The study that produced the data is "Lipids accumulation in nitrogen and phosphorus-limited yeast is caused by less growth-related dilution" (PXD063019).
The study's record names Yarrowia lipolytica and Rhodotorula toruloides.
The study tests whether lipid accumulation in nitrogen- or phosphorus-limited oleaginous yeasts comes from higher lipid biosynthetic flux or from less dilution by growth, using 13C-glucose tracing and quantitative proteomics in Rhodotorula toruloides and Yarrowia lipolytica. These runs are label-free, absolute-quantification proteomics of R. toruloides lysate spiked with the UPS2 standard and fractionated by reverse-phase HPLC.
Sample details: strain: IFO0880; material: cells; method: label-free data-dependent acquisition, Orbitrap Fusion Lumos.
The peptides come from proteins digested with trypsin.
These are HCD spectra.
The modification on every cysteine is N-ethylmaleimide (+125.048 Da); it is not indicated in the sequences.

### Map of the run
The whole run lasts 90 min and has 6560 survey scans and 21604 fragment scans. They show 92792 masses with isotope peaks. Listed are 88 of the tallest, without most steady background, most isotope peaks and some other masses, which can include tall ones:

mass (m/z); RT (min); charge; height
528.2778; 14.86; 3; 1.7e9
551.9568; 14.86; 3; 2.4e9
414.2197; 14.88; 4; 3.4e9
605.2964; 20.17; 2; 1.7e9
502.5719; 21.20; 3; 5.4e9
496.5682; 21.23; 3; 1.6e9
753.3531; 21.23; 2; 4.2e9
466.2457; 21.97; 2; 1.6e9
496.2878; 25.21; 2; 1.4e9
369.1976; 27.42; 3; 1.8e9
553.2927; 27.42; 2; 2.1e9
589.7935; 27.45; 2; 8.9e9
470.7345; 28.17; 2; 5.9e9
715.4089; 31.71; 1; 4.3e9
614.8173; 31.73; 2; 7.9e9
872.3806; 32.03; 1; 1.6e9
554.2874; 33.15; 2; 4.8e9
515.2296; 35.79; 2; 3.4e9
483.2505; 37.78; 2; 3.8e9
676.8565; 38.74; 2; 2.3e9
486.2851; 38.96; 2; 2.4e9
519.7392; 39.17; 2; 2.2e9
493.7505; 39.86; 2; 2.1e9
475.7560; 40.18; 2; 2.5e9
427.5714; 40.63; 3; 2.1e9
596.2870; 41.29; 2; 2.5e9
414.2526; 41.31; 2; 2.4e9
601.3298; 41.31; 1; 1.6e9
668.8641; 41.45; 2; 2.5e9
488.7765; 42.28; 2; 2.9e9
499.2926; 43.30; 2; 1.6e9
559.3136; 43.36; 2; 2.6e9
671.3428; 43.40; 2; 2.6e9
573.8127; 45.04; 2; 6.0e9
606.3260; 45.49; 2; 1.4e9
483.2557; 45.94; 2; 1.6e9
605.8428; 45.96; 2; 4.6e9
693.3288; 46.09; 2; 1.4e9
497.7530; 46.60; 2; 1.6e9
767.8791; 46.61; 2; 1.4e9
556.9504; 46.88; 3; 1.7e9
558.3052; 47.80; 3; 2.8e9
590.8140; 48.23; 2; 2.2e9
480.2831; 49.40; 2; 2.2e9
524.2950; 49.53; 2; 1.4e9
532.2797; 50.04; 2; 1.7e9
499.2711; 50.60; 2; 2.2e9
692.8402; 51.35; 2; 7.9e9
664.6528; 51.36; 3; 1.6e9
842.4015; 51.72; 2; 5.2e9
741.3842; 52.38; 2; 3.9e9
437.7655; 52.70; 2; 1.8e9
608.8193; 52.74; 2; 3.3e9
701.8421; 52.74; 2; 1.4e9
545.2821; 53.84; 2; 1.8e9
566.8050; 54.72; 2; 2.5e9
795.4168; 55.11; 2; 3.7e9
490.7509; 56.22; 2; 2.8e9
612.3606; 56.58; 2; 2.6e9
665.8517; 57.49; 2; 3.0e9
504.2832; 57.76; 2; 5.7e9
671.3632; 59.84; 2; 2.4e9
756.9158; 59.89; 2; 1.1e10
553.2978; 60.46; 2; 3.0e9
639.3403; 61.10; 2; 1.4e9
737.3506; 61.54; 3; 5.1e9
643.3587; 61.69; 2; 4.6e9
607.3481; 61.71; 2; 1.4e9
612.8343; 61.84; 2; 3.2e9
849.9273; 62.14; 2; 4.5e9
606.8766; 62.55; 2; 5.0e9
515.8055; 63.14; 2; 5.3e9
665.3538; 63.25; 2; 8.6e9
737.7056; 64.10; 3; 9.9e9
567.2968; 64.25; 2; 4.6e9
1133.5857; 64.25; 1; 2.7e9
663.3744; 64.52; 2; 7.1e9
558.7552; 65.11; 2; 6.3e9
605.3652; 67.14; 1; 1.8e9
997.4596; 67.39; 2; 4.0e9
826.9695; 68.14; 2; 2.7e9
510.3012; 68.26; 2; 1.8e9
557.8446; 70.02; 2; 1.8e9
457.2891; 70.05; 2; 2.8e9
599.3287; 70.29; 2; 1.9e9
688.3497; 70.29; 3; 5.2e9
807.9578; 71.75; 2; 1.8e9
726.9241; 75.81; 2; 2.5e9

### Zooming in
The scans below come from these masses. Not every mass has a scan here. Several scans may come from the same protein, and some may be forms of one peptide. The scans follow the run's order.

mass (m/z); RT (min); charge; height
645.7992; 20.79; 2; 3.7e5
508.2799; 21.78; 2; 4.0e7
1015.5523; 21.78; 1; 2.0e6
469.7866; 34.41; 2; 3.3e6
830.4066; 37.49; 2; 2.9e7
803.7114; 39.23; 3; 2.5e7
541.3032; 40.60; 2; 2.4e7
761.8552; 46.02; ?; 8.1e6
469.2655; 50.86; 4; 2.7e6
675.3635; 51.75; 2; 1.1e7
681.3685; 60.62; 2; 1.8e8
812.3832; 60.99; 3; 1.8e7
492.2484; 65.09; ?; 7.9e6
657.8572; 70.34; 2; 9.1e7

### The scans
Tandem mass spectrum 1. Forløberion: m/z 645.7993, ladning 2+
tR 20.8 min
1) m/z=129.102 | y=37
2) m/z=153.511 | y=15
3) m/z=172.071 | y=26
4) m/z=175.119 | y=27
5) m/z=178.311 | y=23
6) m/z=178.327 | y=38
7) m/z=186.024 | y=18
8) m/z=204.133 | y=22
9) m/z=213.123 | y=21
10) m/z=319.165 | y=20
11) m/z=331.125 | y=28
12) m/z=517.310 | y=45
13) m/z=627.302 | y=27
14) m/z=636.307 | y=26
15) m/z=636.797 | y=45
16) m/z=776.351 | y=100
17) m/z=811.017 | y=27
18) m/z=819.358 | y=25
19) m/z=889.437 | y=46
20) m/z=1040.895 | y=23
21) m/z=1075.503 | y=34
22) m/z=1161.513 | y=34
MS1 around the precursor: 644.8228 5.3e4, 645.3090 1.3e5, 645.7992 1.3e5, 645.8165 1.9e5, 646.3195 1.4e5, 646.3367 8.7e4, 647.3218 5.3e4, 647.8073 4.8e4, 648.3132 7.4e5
Proposed sequence: TNDALGASEEQR (confidence 90%)
Explained peaks:
y1 175.119
b3 331.125
parent-H2O²⁺ 636.797
y7 776.351
y8 889.437
y10 1075.503

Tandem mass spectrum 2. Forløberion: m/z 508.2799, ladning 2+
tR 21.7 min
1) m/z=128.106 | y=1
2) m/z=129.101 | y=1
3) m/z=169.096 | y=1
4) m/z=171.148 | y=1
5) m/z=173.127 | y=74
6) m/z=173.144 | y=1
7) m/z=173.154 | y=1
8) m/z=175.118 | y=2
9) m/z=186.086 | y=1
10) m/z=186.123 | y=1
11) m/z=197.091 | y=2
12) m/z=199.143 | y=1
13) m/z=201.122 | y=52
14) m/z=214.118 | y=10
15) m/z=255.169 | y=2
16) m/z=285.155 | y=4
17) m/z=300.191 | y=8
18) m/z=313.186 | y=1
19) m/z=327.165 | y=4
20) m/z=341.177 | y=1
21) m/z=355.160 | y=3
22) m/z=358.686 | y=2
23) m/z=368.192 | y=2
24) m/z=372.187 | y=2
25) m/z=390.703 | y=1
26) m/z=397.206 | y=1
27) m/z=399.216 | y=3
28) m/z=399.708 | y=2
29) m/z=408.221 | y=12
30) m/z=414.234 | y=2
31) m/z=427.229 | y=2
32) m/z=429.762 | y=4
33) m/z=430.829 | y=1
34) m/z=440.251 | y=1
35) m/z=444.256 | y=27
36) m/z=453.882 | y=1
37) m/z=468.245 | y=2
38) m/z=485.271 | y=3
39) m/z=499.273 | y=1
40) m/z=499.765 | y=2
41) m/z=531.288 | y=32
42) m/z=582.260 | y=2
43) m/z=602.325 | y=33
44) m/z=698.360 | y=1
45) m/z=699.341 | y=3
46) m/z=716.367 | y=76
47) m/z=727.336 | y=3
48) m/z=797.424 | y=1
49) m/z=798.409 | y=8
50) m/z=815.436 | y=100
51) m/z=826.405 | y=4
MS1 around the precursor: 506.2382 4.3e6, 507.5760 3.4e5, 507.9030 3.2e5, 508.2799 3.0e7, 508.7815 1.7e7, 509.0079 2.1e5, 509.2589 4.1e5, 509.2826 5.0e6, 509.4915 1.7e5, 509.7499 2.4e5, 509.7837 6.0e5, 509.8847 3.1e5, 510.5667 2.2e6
Proposed sequence: TVVNASPATR (confidence 99%)
Explained peaks:
PA internal 169.096
VV-CO internal 171.148
a2 173.127
y1 175.118
NA internal 186.086
VN-CO internal 186.123
VV internal 199.143
b2 201.122
VN internal 214.118
VNA internal 285.155
b3 300.191
VVN internal 313.186
ASPA internal 327.165
y7²⁺ 358.686
VNAS internal 372.187
b4-NH3 397.206
y8-H2O²⁺ 399.216
y8-NH3²⁺ 399.708
y8²⁺ 408.221
b4 414.234
y4-NH3 427.229
y4 444.256
b5-NH3 468.245
b5 485.271
parent-H2O²⁺ 499.273
parent-NH3²⁺ 499.765
y5 531.288
y6 602.325
y7-H2O 698.360
y7-NH3 699.341
y7 716.367
y8-H2O 797.424
y8-NH3 798.409
y8 815.436

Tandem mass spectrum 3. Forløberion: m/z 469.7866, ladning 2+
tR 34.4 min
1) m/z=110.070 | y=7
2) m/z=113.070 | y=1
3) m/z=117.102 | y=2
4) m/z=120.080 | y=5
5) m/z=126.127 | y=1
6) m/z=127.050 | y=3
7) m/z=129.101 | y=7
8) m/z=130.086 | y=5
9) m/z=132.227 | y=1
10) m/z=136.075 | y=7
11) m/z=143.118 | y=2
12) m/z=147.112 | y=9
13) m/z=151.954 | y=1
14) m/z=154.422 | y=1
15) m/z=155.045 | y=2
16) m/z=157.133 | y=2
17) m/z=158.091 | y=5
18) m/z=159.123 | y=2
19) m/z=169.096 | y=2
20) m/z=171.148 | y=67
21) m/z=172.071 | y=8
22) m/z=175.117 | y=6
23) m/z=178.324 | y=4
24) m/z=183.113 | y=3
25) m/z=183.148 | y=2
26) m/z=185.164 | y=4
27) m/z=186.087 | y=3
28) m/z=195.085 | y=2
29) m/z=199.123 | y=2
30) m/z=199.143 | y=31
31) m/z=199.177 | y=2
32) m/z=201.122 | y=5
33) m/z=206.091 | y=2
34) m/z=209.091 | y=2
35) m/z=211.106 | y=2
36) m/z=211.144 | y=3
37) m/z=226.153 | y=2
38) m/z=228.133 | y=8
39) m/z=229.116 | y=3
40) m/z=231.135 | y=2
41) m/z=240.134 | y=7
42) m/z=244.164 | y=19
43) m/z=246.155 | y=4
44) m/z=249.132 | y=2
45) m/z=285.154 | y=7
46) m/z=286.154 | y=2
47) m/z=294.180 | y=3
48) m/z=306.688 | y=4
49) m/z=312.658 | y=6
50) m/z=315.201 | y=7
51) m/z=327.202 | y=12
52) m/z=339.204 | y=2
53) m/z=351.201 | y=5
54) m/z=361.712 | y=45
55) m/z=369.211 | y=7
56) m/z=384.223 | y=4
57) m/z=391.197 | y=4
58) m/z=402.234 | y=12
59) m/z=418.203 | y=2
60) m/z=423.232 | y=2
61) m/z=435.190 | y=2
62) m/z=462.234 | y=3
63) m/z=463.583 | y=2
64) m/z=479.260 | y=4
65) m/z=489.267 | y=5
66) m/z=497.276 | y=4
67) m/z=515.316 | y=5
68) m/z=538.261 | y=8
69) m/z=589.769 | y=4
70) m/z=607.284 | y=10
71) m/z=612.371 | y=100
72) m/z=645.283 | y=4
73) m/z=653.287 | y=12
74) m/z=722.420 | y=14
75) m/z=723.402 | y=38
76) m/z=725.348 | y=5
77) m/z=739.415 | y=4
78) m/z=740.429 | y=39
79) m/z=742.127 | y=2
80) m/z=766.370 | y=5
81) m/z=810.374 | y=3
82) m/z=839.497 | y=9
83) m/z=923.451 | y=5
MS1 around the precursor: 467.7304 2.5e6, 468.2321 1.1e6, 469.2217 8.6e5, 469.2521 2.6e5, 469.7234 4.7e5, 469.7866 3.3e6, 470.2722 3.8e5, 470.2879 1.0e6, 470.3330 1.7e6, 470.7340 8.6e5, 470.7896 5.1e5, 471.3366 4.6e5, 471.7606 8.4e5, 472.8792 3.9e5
Proposed sequence: VVQPLSAPK (confidence 99%)
Explained peaks:
y1-H2O 129.101
y1-NH3 130.086
y1 147.112
AP internal 169.096
a2 171.148
LS-H2O internal 183.113
PL-CO internal 183.148
b2 199.143
LS internal 201.122
PL internal 211.144
y2-H2O 226.153
VQ internal 228.133
y2 244.164
y6²⁺ 306.688
y3 315.201
b3 327.202
QPL internal 339.204
y7-H2O²⁺ 361.712
PLSA internal 369.211
y4-H2O 384.223
y4 402.234
y5 515.316
y6 612.371
y7-H2O 722.420
y7-NH3 723.402
y7 740.429
y8 839.497

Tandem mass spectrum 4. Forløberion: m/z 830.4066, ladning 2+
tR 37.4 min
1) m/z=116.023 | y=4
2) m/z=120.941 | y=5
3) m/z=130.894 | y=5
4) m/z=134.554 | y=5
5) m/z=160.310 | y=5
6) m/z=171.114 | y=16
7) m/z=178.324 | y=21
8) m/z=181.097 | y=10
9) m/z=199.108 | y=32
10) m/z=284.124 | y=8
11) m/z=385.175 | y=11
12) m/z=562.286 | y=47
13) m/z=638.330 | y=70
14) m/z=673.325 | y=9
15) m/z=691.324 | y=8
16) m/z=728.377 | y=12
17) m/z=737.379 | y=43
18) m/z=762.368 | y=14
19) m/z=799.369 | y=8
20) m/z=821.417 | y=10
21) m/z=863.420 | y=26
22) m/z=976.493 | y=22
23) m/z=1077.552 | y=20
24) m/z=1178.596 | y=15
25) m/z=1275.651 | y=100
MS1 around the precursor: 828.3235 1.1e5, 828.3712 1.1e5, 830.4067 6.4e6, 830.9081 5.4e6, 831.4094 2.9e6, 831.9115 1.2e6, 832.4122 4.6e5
Proposed sequence: ADPTPTTLTAEPGSSSK (confidence 99%)
Explained peaks:
PT-CO internal 171.114
PT-H2O internal 181.097
PT internal 199.108
b3 284.124
b4 385.175
y6 562.286
y13²⁺ 638.330
y7-H2O 673.325
y7 691.324
y15-H2O²⁺ 728.377
y15²⁺ 737.379
y8 762.368
parent-H2O²⁺ 821.417
y9 863.420
y10 976.493
y11 1077.552
y12 1178.596
y13 1275.651

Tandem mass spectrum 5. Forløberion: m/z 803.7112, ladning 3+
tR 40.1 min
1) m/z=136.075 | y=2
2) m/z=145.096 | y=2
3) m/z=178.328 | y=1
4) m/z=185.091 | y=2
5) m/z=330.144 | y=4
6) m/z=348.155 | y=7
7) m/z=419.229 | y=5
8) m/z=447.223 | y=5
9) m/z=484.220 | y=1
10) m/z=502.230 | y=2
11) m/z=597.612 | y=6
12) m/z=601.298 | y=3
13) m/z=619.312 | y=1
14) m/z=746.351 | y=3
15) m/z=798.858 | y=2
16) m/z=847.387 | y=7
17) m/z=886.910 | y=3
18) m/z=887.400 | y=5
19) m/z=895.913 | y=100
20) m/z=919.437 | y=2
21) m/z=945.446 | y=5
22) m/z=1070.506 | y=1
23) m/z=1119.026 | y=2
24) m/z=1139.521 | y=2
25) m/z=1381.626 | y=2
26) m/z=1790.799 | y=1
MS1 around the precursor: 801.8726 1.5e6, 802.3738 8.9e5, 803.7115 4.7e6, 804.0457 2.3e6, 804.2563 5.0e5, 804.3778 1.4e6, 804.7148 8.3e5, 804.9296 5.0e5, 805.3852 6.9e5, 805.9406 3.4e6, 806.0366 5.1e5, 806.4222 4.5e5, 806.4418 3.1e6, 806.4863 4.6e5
Proposed sequence: TAPSYVPPSQGGQGYASTSHFNR (confidence 90%)
Explained peaks:
imm. Y 136.075
a2 145.096
PS internal 185.091
PSY-H2O internal 330.144
PSY internal 348.155
PSYV internal 447.223
b5-H2O 502.230
b6-H2O 601.298
b6 619.312
y21³⁺ 746.351
y15²⁺ 798.858
y16²⁺ 847.387
y17-H2O²⁺ 886.910
y17-NH3²⁺ 887.400
y17²⁺ 895.913
y8 919.437
y18²⁺ 945.446
y20²⁺ 1070.506
y21²⁺ 1119.026
y10 1139.521
y13 1381.626
y17 1790.799

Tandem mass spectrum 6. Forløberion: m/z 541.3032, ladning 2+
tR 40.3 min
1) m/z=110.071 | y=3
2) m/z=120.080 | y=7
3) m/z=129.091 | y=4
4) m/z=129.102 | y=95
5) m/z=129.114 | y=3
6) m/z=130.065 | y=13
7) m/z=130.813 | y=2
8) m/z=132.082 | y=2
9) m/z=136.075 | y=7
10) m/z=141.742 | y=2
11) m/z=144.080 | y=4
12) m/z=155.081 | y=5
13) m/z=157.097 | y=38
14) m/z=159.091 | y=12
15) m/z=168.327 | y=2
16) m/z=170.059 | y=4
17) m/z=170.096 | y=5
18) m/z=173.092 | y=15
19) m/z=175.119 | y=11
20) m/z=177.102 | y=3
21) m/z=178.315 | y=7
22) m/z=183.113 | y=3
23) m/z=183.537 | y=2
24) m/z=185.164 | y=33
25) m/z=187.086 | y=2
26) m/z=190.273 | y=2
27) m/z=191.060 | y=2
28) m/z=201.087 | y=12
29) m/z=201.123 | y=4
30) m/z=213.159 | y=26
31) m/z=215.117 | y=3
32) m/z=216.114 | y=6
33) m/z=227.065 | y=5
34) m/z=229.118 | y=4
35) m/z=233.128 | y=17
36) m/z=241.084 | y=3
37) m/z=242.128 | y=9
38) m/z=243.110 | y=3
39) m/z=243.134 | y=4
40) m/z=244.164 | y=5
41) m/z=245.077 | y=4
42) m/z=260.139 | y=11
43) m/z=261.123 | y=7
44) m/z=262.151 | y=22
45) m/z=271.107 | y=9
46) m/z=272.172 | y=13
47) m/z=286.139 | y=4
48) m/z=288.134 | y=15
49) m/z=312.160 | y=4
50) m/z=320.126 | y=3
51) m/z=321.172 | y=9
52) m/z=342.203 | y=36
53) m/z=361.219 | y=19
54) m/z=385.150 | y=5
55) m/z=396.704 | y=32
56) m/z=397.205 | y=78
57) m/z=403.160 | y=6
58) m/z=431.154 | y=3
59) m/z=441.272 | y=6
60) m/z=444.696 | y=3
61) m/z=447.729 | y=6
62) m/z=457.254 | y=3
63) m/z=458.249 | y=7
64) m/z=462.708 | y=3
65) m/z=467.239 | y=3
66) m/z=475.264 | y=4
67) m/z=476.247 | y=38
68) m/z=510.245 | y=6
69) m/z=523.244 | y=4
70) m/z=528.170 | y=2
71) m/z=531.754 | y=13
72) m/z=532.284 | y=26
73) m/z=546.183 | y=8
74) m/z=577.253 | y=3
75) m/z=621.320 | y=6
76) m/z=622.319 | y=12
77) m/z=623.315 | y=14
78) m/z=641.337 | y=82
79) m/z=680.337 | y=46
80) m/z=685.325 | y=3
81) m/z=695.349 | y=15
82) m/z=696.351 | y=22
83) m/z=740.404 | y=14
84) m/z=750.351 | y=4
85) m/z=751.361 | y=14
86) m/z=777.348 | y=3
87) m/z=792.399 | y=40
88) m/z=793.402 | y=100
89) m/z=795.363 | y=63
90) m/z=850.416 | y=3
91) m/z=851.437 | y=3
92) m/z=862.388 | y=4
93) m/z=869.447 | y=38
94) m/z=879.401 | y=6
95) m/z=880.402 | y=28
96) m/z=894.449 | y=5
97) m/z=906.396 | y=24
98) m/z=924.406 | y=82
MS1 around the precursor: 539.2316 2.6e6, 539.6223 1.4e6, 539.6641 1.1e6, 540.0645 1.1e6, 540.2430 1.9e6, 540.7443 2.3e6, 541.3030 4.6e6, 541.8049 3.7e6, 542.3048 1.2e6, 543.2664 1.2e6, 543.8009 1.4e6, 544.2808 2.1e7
Proposed sequence: VIEVPSPGQR (confidence 65%)
Explained peaks:
imm. R 129.114
y1 175.119
a2 185.164
b2 213.159
y6²⁺ 321.172
b3 342.203
b4 441.272
y4 457.254
y6 641.337
y7 740.404
y8-H2O 851.437
y8 869.447

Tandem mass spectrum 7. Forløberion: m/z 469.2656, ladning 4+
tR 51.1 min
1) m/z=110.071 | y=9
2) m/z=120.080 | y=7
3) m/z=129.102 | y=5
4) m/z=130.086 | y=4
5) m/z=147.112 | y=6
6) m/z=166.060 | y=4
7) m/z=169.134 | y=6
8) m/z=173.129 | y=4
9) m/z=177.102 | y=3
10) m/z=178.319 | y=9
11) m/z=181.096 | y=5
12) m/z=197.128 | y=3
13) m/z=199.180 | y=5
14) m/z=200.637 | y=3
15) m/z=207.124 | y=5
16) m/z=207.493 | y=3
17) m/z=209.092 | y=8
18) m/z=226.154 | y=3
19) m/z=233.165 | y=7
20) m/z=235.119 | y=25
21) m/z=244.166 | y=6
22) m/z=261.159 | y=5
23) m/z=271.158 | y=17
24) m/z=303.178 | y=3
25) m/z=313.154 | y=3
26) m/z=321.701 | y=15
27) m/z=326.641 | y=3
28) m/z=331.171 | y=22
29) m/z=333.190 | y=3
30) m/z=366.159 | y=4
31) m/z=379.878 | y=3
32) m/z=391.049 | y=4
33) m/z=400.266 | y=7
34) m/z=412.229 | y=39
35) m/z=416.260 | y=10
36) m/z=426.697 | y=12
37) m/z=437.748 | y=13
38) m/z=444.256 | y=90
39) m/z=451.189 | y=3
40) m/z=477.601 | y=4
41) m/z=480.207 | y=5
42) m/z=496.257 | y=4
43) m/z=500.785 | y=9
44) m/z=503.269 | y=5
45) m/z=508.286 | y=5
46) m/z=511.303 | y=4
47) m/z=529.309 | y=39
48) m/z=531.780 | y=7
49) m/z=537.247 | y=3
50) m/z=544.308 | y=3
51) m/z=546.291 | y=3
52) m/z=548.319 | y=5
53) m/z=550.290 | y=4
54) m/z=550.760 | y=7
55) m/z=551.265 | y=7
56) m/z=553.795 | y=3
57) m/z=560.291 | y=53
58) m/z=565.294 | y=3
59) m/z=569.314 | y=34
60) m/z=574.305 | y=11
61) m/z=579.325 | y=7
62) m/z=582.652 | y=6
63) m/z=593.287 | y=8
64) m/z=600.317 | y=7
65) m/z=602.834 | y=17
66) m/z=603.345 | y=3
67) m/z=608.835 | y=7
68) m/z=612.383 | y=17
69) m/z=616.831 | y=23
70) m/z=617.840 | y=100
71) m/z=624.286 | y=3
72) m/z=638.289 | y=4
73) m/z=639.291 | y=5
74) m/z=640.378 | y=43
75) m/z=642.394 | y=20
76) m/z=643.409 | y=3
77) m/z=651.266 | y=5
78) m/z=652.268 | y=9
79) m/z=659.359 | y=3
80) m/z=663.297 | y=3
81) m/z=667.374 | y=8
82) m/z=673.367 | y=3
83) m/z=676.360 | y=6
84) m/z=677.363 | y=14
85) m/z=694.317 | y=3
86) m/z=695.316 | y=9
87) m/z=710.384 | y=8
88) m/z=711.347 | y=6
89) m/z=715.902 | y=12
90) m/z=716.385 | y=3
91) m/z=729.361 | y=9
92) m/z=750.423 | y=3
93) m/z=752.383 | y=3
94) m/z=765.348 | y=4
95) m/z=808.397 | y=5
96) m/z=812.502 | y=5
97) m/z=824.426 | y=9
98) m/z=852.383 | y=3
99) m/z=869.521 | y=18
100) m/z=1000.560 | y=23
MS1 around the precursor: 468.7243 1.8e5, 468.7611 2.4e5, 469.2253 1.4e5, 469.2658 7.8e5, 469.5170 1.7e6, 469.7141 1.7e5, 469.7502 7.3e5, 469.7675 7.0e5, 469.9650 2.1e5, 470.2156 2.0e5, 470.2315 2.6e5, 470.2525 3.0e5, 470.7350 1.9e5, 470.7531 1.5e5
Proposed sequence: RSSLPVPHMGGLLERPK (confidence 99%)
Explained peaks:
imm. H 110.071
y1-H2O 129.102
y1-NH3 130.086
y1 147.112
PV-CO internal 169.134
PV internal 197.128
y3²⁺ 200.637
PH-CO internal 207.124
y2-H2O 226.154
PH internal 235.119
y2 244.166
b5²⁺ 271.158
a3 303.178
y5²⁺ 321.701
b3 331.171
PHM internal 366.159
y10³⁺ 379.878
y3 400.266
y11³⁺ 412.229
a4 416.260
b8²⁺ 437.748
b4 444.256
y13³⁺ 477.601
y9²⁺ 500.785
b9²⁺ 503.269
y4-H2O 511.303
y4 529.309
b10²⁺ 531.780
b11²⁺ 560.291
y10²⁺ 569.314
PHMGGL internal 593.287
y11-H2O²⁺ 608.835
a6 612.383
b12²⁺ 616.831
y11²⁺ 617.840
b6 640.378
y5 642.394
y12²⁺ 667.374
y13²⁺ 715.902
y7 812.502
y8 869.521
y9 1000.560

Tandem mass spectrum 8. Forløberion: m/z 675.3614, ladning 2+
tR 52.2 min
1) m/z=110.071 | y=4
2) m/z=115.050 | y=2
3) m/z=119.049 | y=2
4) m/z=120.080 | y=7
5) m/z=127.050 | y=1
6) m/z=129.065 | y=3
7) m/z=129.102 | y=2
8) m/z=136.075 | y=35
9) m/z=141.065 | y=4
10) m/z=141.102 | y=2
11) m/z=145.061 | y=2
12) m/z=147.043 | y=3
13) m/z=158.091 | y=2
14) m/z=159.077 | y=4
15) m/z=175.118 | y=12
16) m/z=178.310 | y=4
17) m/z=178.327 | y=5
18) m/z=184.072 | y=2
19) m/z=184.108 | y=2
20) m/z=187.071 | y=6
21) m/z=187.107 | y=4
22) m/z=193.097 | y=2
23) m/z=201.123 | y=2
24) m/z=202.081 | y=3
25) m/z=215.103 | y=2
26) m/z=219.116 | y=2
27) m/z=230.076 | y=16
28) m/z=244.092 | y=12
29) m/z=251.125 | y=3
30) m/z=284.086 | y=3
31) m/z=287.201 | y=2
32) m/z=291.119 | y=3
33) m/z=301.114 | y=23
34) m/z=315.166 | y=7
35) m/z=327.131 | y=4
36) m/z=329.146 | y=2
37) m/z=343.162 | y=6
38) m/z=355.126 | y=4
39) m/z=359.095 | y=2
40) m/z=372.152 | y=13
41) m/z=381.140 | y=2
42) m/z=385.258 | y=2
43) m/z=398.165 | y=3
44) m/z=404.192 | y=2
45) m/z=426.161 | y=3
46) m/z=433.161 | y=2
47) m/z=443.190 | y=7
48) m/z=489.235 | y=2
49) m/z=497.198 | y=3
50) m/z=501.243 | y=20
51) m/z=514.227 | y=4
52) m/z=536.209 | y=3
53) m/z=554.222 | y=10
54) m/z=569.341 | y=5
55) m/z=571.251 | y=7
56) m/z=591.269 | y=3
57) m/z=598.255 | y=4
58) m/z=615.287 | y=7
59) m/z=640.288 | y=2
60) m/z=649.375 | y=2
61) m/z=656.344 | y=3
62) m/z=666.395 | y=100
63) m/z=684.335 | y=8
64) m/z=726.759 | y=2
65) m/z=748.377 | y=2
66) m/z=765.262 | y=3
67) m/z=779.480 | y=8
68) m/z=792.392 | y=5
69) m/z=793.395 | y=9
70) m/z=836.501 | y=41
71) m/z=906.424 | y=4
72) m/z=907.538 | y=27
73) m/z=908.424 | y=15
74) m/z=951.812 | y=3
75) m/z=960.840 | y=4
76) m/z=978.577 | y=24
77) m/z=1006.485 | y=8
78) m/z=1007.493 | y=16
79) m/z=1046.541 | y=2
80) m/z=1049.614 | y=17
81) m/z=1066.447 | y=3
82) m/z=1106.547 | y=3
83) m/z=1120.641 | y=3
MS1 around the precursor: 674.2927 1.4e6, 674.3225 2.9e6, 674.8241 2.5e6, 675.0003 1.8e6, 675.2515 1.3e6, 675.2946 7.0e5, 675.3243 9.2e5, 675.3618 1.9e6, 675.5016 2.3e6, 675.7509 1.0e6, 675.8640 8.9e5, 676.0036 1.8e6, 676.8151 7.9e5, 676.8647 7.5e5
Proposed sequence: NDAAAAGLPPSPLR (confidence 99%)
Explained peaks:
AG internal 129.065
y1-NH3 158.091
DA-CO internal 159.077
y1 175.118
DA internal 187.071
a2 202.081
b2 230.076
b3-NH3 284.086
b3 301.114
DAAA internal 329.146
b4-NH3 355.126
b4 372.152
y3 385.258
b5-NH3 426.161
b5 443.190
b6-NH3 497.198
b6 514.227
b7-NH3 554.222
y5 569.341
b7 571.251
y6-NH3 649.375
y6 666.395
b8 684.335
y7 779.480
y8 836.501
y9 907.538
y10 978.577
y11 1049.614
y12 1120.641

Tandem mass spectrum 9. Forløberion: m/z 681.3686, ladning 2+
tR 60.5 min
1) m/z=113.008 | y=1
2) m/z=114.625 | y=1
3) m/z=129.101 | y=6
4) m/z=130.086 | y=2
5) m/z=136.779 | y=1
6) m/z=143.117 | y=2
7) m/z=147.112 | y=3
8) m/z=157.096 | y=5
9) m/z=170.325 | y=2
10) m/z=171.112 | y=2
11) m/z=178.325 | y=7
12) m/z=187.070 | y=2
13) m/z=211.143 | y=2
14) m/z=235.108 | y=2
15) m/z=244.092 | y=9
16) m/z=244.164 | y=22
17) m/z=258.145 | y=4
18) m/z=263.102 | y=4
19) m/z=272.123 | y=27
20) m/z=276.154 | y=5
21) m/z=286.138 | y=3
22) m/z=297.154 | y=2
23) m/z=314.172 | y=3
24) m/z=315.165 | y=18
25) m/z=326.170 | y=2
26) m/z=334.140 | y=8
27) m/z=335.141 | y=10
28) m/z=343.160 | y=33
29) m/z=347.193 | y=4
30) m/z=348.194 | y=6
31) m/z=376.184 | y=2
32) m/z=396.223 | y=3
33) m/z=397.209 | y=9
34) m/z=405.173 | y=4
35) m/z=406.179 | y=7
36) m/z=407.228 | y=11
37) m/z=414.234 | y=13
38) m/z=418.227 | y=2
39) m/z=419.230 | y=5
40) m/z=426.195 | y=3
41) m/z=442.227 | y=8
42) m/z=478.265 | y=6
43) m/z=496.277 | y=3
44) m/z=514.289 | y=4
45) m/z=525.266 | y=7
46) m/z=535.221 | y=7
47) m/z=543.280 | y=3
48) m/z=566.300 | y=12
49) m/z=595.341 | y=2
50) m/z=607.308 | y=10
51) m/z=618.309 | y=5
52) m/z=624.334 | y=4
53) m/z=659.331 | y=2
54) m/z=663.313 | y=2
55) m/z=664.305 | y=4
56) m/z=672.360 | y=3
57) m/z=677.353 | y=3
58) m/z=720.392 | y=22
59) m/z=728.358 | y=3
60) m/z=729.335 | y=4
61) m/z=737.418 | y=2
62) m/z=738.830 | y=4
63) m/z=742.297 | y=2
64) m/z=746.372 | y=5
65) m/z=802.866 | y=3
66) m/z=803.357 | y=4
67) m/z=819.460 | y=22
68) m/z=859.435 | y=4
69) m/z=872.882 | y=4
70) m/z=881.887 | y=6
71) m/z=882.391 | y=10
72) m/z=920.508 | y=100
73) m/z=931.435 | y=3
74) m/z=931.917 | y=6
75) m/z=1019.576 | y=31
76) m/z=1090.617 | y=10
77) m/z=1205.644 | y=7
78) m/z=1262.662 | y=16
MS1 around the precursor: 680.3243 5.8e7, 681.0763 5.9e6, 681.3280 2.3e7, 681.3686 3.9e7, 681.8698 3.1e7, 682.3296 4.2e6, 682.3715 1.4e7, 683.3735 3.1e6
Proposed sequence: VGDAVTVLEAYPK (confidence 99%)
Explained peaks:
a2 129.101
y1-NH3 130.086
AV-CO internal 143.117
y1 147.112
b2 157.096
AV internal 171.112
DA internal 187.070
AY internal 235.108
GDA internal 244.092
y2 244.164
b3 272.123
DAV internal 286.138
LEA internal 314.172
a4 315.165
b4 343.160
y3 407.228
a5 414.234
b5 442.227
y4 478.265
b6-H2O 525.266
b6 543.280
y5 607.308
b7-H2O 624.334
parent-H2O²⁺ 672.360
y6 720.392
b8-H2O 737.418
y7 819.460
y8 920.508
y9 1019.576
y10 1090.617
y11 1205.644
y12 1262.662

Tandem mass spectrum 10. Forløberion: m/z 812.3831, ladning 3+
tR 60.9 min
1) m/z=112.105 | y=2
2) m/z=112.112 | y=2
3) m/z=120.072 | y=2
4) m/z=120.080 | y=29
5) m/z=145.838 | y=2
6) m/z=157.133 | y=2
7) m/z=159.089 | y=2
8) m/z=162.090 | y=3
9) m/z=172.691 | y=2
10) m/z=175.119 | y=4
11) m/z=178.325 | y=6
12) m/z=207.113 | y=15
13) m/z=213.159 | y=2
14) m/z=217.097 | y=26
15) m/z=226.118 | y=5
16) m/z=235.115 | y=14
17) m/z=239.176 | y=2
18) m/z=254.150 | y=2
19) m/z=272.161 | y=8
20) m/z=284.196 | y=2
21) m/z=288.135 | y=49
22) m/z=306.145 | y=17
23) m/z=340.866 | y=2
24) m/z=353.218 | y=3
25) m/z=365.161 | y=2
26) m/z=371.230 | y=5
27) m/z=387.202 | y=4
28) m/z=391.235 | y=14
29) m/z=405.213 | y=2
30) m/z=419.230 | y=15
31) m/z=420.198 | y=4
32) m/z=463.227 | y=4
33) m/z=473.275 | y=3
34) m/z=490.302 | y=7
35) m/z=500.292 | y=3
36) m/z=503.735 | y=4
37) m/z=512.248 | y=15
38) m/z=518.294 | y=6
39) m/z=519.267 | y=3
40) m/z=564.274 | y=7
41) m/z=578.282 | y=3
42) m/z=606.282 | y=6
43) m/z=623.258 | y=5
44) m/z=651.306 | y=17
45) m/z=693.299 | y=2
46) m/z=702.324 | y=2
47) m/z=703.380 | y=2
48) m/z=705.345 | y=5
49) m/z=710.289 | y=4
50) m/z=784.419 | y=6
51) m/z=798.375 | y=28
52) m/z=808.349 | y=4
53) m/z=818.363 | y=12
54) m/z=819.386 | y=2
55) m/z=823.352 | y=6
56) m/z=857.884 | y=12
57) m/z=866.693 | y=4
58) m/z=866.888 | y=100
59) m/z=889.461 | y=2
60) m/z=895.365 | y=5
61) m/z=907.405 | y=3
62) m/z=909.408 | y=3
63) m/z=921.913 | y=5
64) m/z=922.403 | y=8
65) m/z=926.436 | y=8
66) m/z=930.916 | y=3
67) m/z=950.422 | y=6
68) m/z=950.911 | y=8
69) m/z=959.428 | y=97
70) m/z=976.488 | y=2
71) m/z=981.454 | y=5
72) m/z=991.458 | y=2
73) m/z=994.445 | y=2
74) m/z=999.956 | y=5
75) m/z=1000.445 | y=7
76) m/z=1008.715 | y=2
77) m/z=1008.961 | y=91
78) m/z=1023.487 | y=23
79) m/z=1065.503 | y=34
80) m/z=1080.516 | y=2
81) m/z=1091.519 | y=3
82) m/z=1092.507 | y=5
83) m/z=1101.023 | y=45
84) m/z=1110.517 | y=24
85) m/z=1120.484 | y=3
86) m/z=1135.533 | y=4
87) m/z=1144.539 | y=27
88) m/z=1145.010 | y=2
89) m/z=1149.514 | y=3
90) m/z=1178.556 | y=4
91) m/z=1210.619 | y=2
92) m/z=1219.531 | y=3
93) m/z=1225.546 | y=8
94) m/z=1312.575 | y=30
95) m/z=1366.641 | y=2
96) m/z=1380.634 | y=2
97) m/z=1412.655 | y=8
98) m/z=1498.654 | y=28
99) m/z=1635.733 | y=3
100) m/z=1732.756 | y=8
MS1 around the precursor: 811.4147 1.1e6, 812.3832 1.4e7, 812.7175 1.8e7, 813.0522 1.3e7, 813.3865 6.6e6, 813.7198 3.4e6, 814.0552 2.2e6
Proposed sequence: FSALVGQPHWSDSPQFSTNSSR (confidence 99%)
Explained peaks:
imm. F 120.080
imm. W 159.089
y1 175.119
a2 207.113
LV internal 213.159
b2-H2O 217.097
QP internal 226.118
SAL-H2O internal 254.150
SAL internal 272.161
ALV internal 284.196
b3-H2O 288.135
b3 306.145
SALV internal 371.230
a4 391.235
b4 419.230
GQPH internal 420.198
y4 463.227
a5 490.302
b5-H2O 500.292
y9-NH3²⁺ 503.735
y9²⁺ 512.248
b5 518.294
y5 564.274
PHWSD internal 623.258
y6 651.306
b7 703.380
PHWSDS internal 710.289
y7 798.375
y14²⁺ 818.363
b15²⁺ 819.386
y15-H2O²⁺ 857.884
y15²⁺ 866.888
y8-NH3 909.408
y16-H2O²⁺ 921.913
y16-NH3²⁺ 922.403
y8 926.436
y16²⁺ 930.916
y17-H2O²⁺ 950.422
y17-NH3²⁺ 950.911
y17²⁺ 959.428
y18-H2O²⁺ 999.956
y18-NH3²⁺ 1000.445
y18²⁺ 1008.961
y9 1023.487
y19²⁺ 1065.503
y10-H2O 1092.507
y20²⁺ 1101.023
y10 1110.517
y21-H2O²⁺ 1135.533
y21²⁺ 1144.539
y11 1225.546
y12 1312.575
b13 1412.655
y13 1498.654
y14 1635.733
y15 1732.756

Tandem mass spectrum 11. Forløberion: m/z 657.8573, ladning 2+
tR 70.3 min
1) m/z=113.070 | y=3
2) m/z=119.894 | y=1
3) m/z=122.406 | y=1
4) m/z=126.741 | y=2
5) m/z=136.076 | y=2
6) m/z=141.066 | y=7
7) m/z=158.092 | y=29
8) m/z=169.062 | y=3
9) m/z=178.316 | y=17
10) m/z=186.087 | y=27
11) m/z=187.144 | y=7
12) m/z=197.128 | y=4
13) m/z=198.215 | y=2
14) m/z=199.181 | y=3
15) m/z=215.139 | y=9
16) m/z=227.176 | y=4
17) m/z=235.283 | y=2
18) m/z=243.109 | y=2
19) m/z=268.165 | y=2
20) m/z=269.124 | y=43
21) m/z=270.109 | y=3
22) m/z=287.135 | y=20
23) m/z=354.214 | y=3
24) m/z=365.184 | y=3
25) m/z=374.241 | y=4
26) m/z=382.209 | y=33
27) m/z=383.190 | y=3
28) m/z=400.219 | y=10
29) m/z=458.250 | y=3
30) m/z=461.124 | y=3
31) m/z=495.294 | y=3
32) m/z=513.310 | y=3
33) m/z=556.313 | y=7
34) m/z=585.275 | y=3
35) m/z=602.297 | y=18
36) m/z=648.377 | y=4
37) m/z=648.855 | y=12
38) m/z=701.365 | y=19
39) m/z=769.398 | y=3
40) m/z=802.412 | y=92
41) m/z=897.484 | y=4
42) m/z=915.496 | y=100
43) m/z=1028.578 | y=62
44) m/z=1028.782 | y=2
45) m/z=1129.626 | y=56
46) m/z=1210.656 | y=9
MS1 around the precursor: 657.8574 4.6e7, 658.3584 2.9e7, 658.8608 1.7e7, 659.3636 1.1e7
Proposed sequence: NATLITVCNLK (confidence 99%)
Explained peaks:
a2 158.092
b2-NH3 169.062
b2 186.087
TL-CO internal 187.144
TL-H2O internal 197.128
LI-CO internal 199.181
TL internal 215.139
LI internal 227.176
b3-H2O 269.124
b3-NH3 270.109
b3 287.135
y3 374.241
b4-H2O 382.209
b4-NH3 383.190
b4 400.219
y7²⁺ 458.250
b5-H2O 495.294
y9-H2O²⁺ 556.313
y4-NH3 585.275
y4 602.297
parent-H2O²⁺ 648.855
y5 701.365
y6 802.412
y7-H2O 897.484
y7 915.496
y8 1028.578
y9 1129.626

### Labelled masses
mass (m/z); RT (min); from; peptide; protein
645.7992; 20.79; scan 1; TNDALGASEEQR; BY PROTMAP: gi|472584903|gb|EMS22478.1| tRNA binding protein [Rhodosporidium toruloides NP11] gi|647400962|emb|CDR46849.1| RHTO0S13e02520g1_1 [Rhodosporidium toruloides] (A0A0K3CS06)
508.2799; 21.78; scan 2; TVVNASPATR; Quinonprotein alcohol dehydrogenase-like superfamily (A0A2S9ZZ18)
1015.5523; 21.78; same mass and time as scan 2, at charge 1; TVVNASPATR; Quinonprotein alcohol dehydrogenase-like superfamily (A0A2S9ZZ18)
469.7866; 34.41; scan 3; VVQPLSAPK; BY PROTMAP: gi|472586206|gb|EMS23734.1| MOSC domain containing protein [Rhodosporidium toruloides NP11] gi|647397708|emb|CDR40944.1| RHTO0S05e09406g1_1 [Rhodosporidium toruloides] (A0A0K3CMM1)
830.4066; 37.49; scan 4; ADPTPTTLTAEPGSSSK; Quinonprotein alcohol dehydrogenase-like superfamily (A0A2S9ZZ18)
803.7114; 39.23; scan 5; TAPSYVPPSQGGQGYASTSHFNR; BY PROTMAP: gi|472587189|gb|EMS24688.1| plasma membrane SNARE protein [Rhodosporidium toruloides NP11] gi|647394624|emb|CDR35856.1| RHTO0S01e08702g1_1 [Rhodosporidium toruloides] (A0A0K3C999)
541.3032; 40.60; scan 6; VIEVPSPGQR (uncertain); Quinonprotein alcohol dehydrogenase-like superfamily (A0A2S9ZZ18), if the peptide is right
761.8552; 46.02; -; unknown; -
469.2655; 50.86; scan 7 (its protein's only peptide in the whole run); RSSLPVPHMGGLLERPK; Proteophosphoglycan 5 (A0A0K3C7X3) (rests on one peptide)
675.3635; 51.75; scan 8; NDAAAAGLPPSPLR; BY PROTMAP: gi|472587604|gb|EMS25100.1| mRNA processing-related protein [Rhodosporidium toruloides NP11] gi|647398653|emb|CDR42756.1| RHTO0S07e03796g1_1 [Rhodosporidium toruloides] (A0A0K3CDQ3)
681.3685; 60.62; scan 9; VGDAVTVLEAYPK; BY PROTMAP: gi|472586206|gb|EMS23734.1| MOSC domain containing protein [Rhodosporidium toruloides NP11] gi|647397708|emb|CDR40944.1| RHTO0S05e09406g1_1 [Rhodosporidium toruloides] (A0A0K3CMM1)
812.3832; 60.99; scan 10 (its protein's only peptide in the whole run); FSALVGQPHWSDSPQFSTNSSR; CAIB/BAIF family enzyme (A0A2T0A1B5) (rests on one peptide)
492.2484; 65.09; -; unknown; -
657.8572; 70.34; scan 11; NATLITVCNLK; BY PROTMAP: gi|472584903|gb|EMS22478.1| tRNA binding protein [Rhodosporidium toruloides NP11] gi|647400962|emb|CDR46849.1| RHTO0S13e02520g1_1 [Rhodosporidium toruloides] (A0A0K3CS06)

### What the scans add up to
- Scans 1 and 11: 2 peptides of BY PROTMAP: gi|472584903|gb|EMS22478.1| tRNA binding protein [Rhodosporidium toruloides NP11] gi|647400962|emb|CDR46849.1| RHTO0S13e02520g1_1 [Rhodosporidium toruloides] (FGENESH: predicted gene_16.162, A0A0K3CS06). These scans cover residues 65-76 and 314-324 of its 432 residues.
- Scans 2 and 4: 2 peptides of Quinonprotein alcohol dehydrogenase-like superfamily (AAT19DRAFT_10521, A0A2S9ZZ18). These scans cover residues 3-19 and 257-266 of its 413 residues. Scan 6 may belong here too.
- Scans 3 and 9: 2 peptides of BY PROTMAP: gi|472586206|gb|EMS23734.1| MOSC domain containing protein [Rhodosporidium toruloides NP11] gi|647397708|emb|CDR40944.1| RHTO0S05e09406g1_1 [Rhodosporidium toruloides] (FGENESH: predicted gene_12.249, A0A0K3CMM1). These scans cover residues 297-305 and 324-336 of its 350 residues.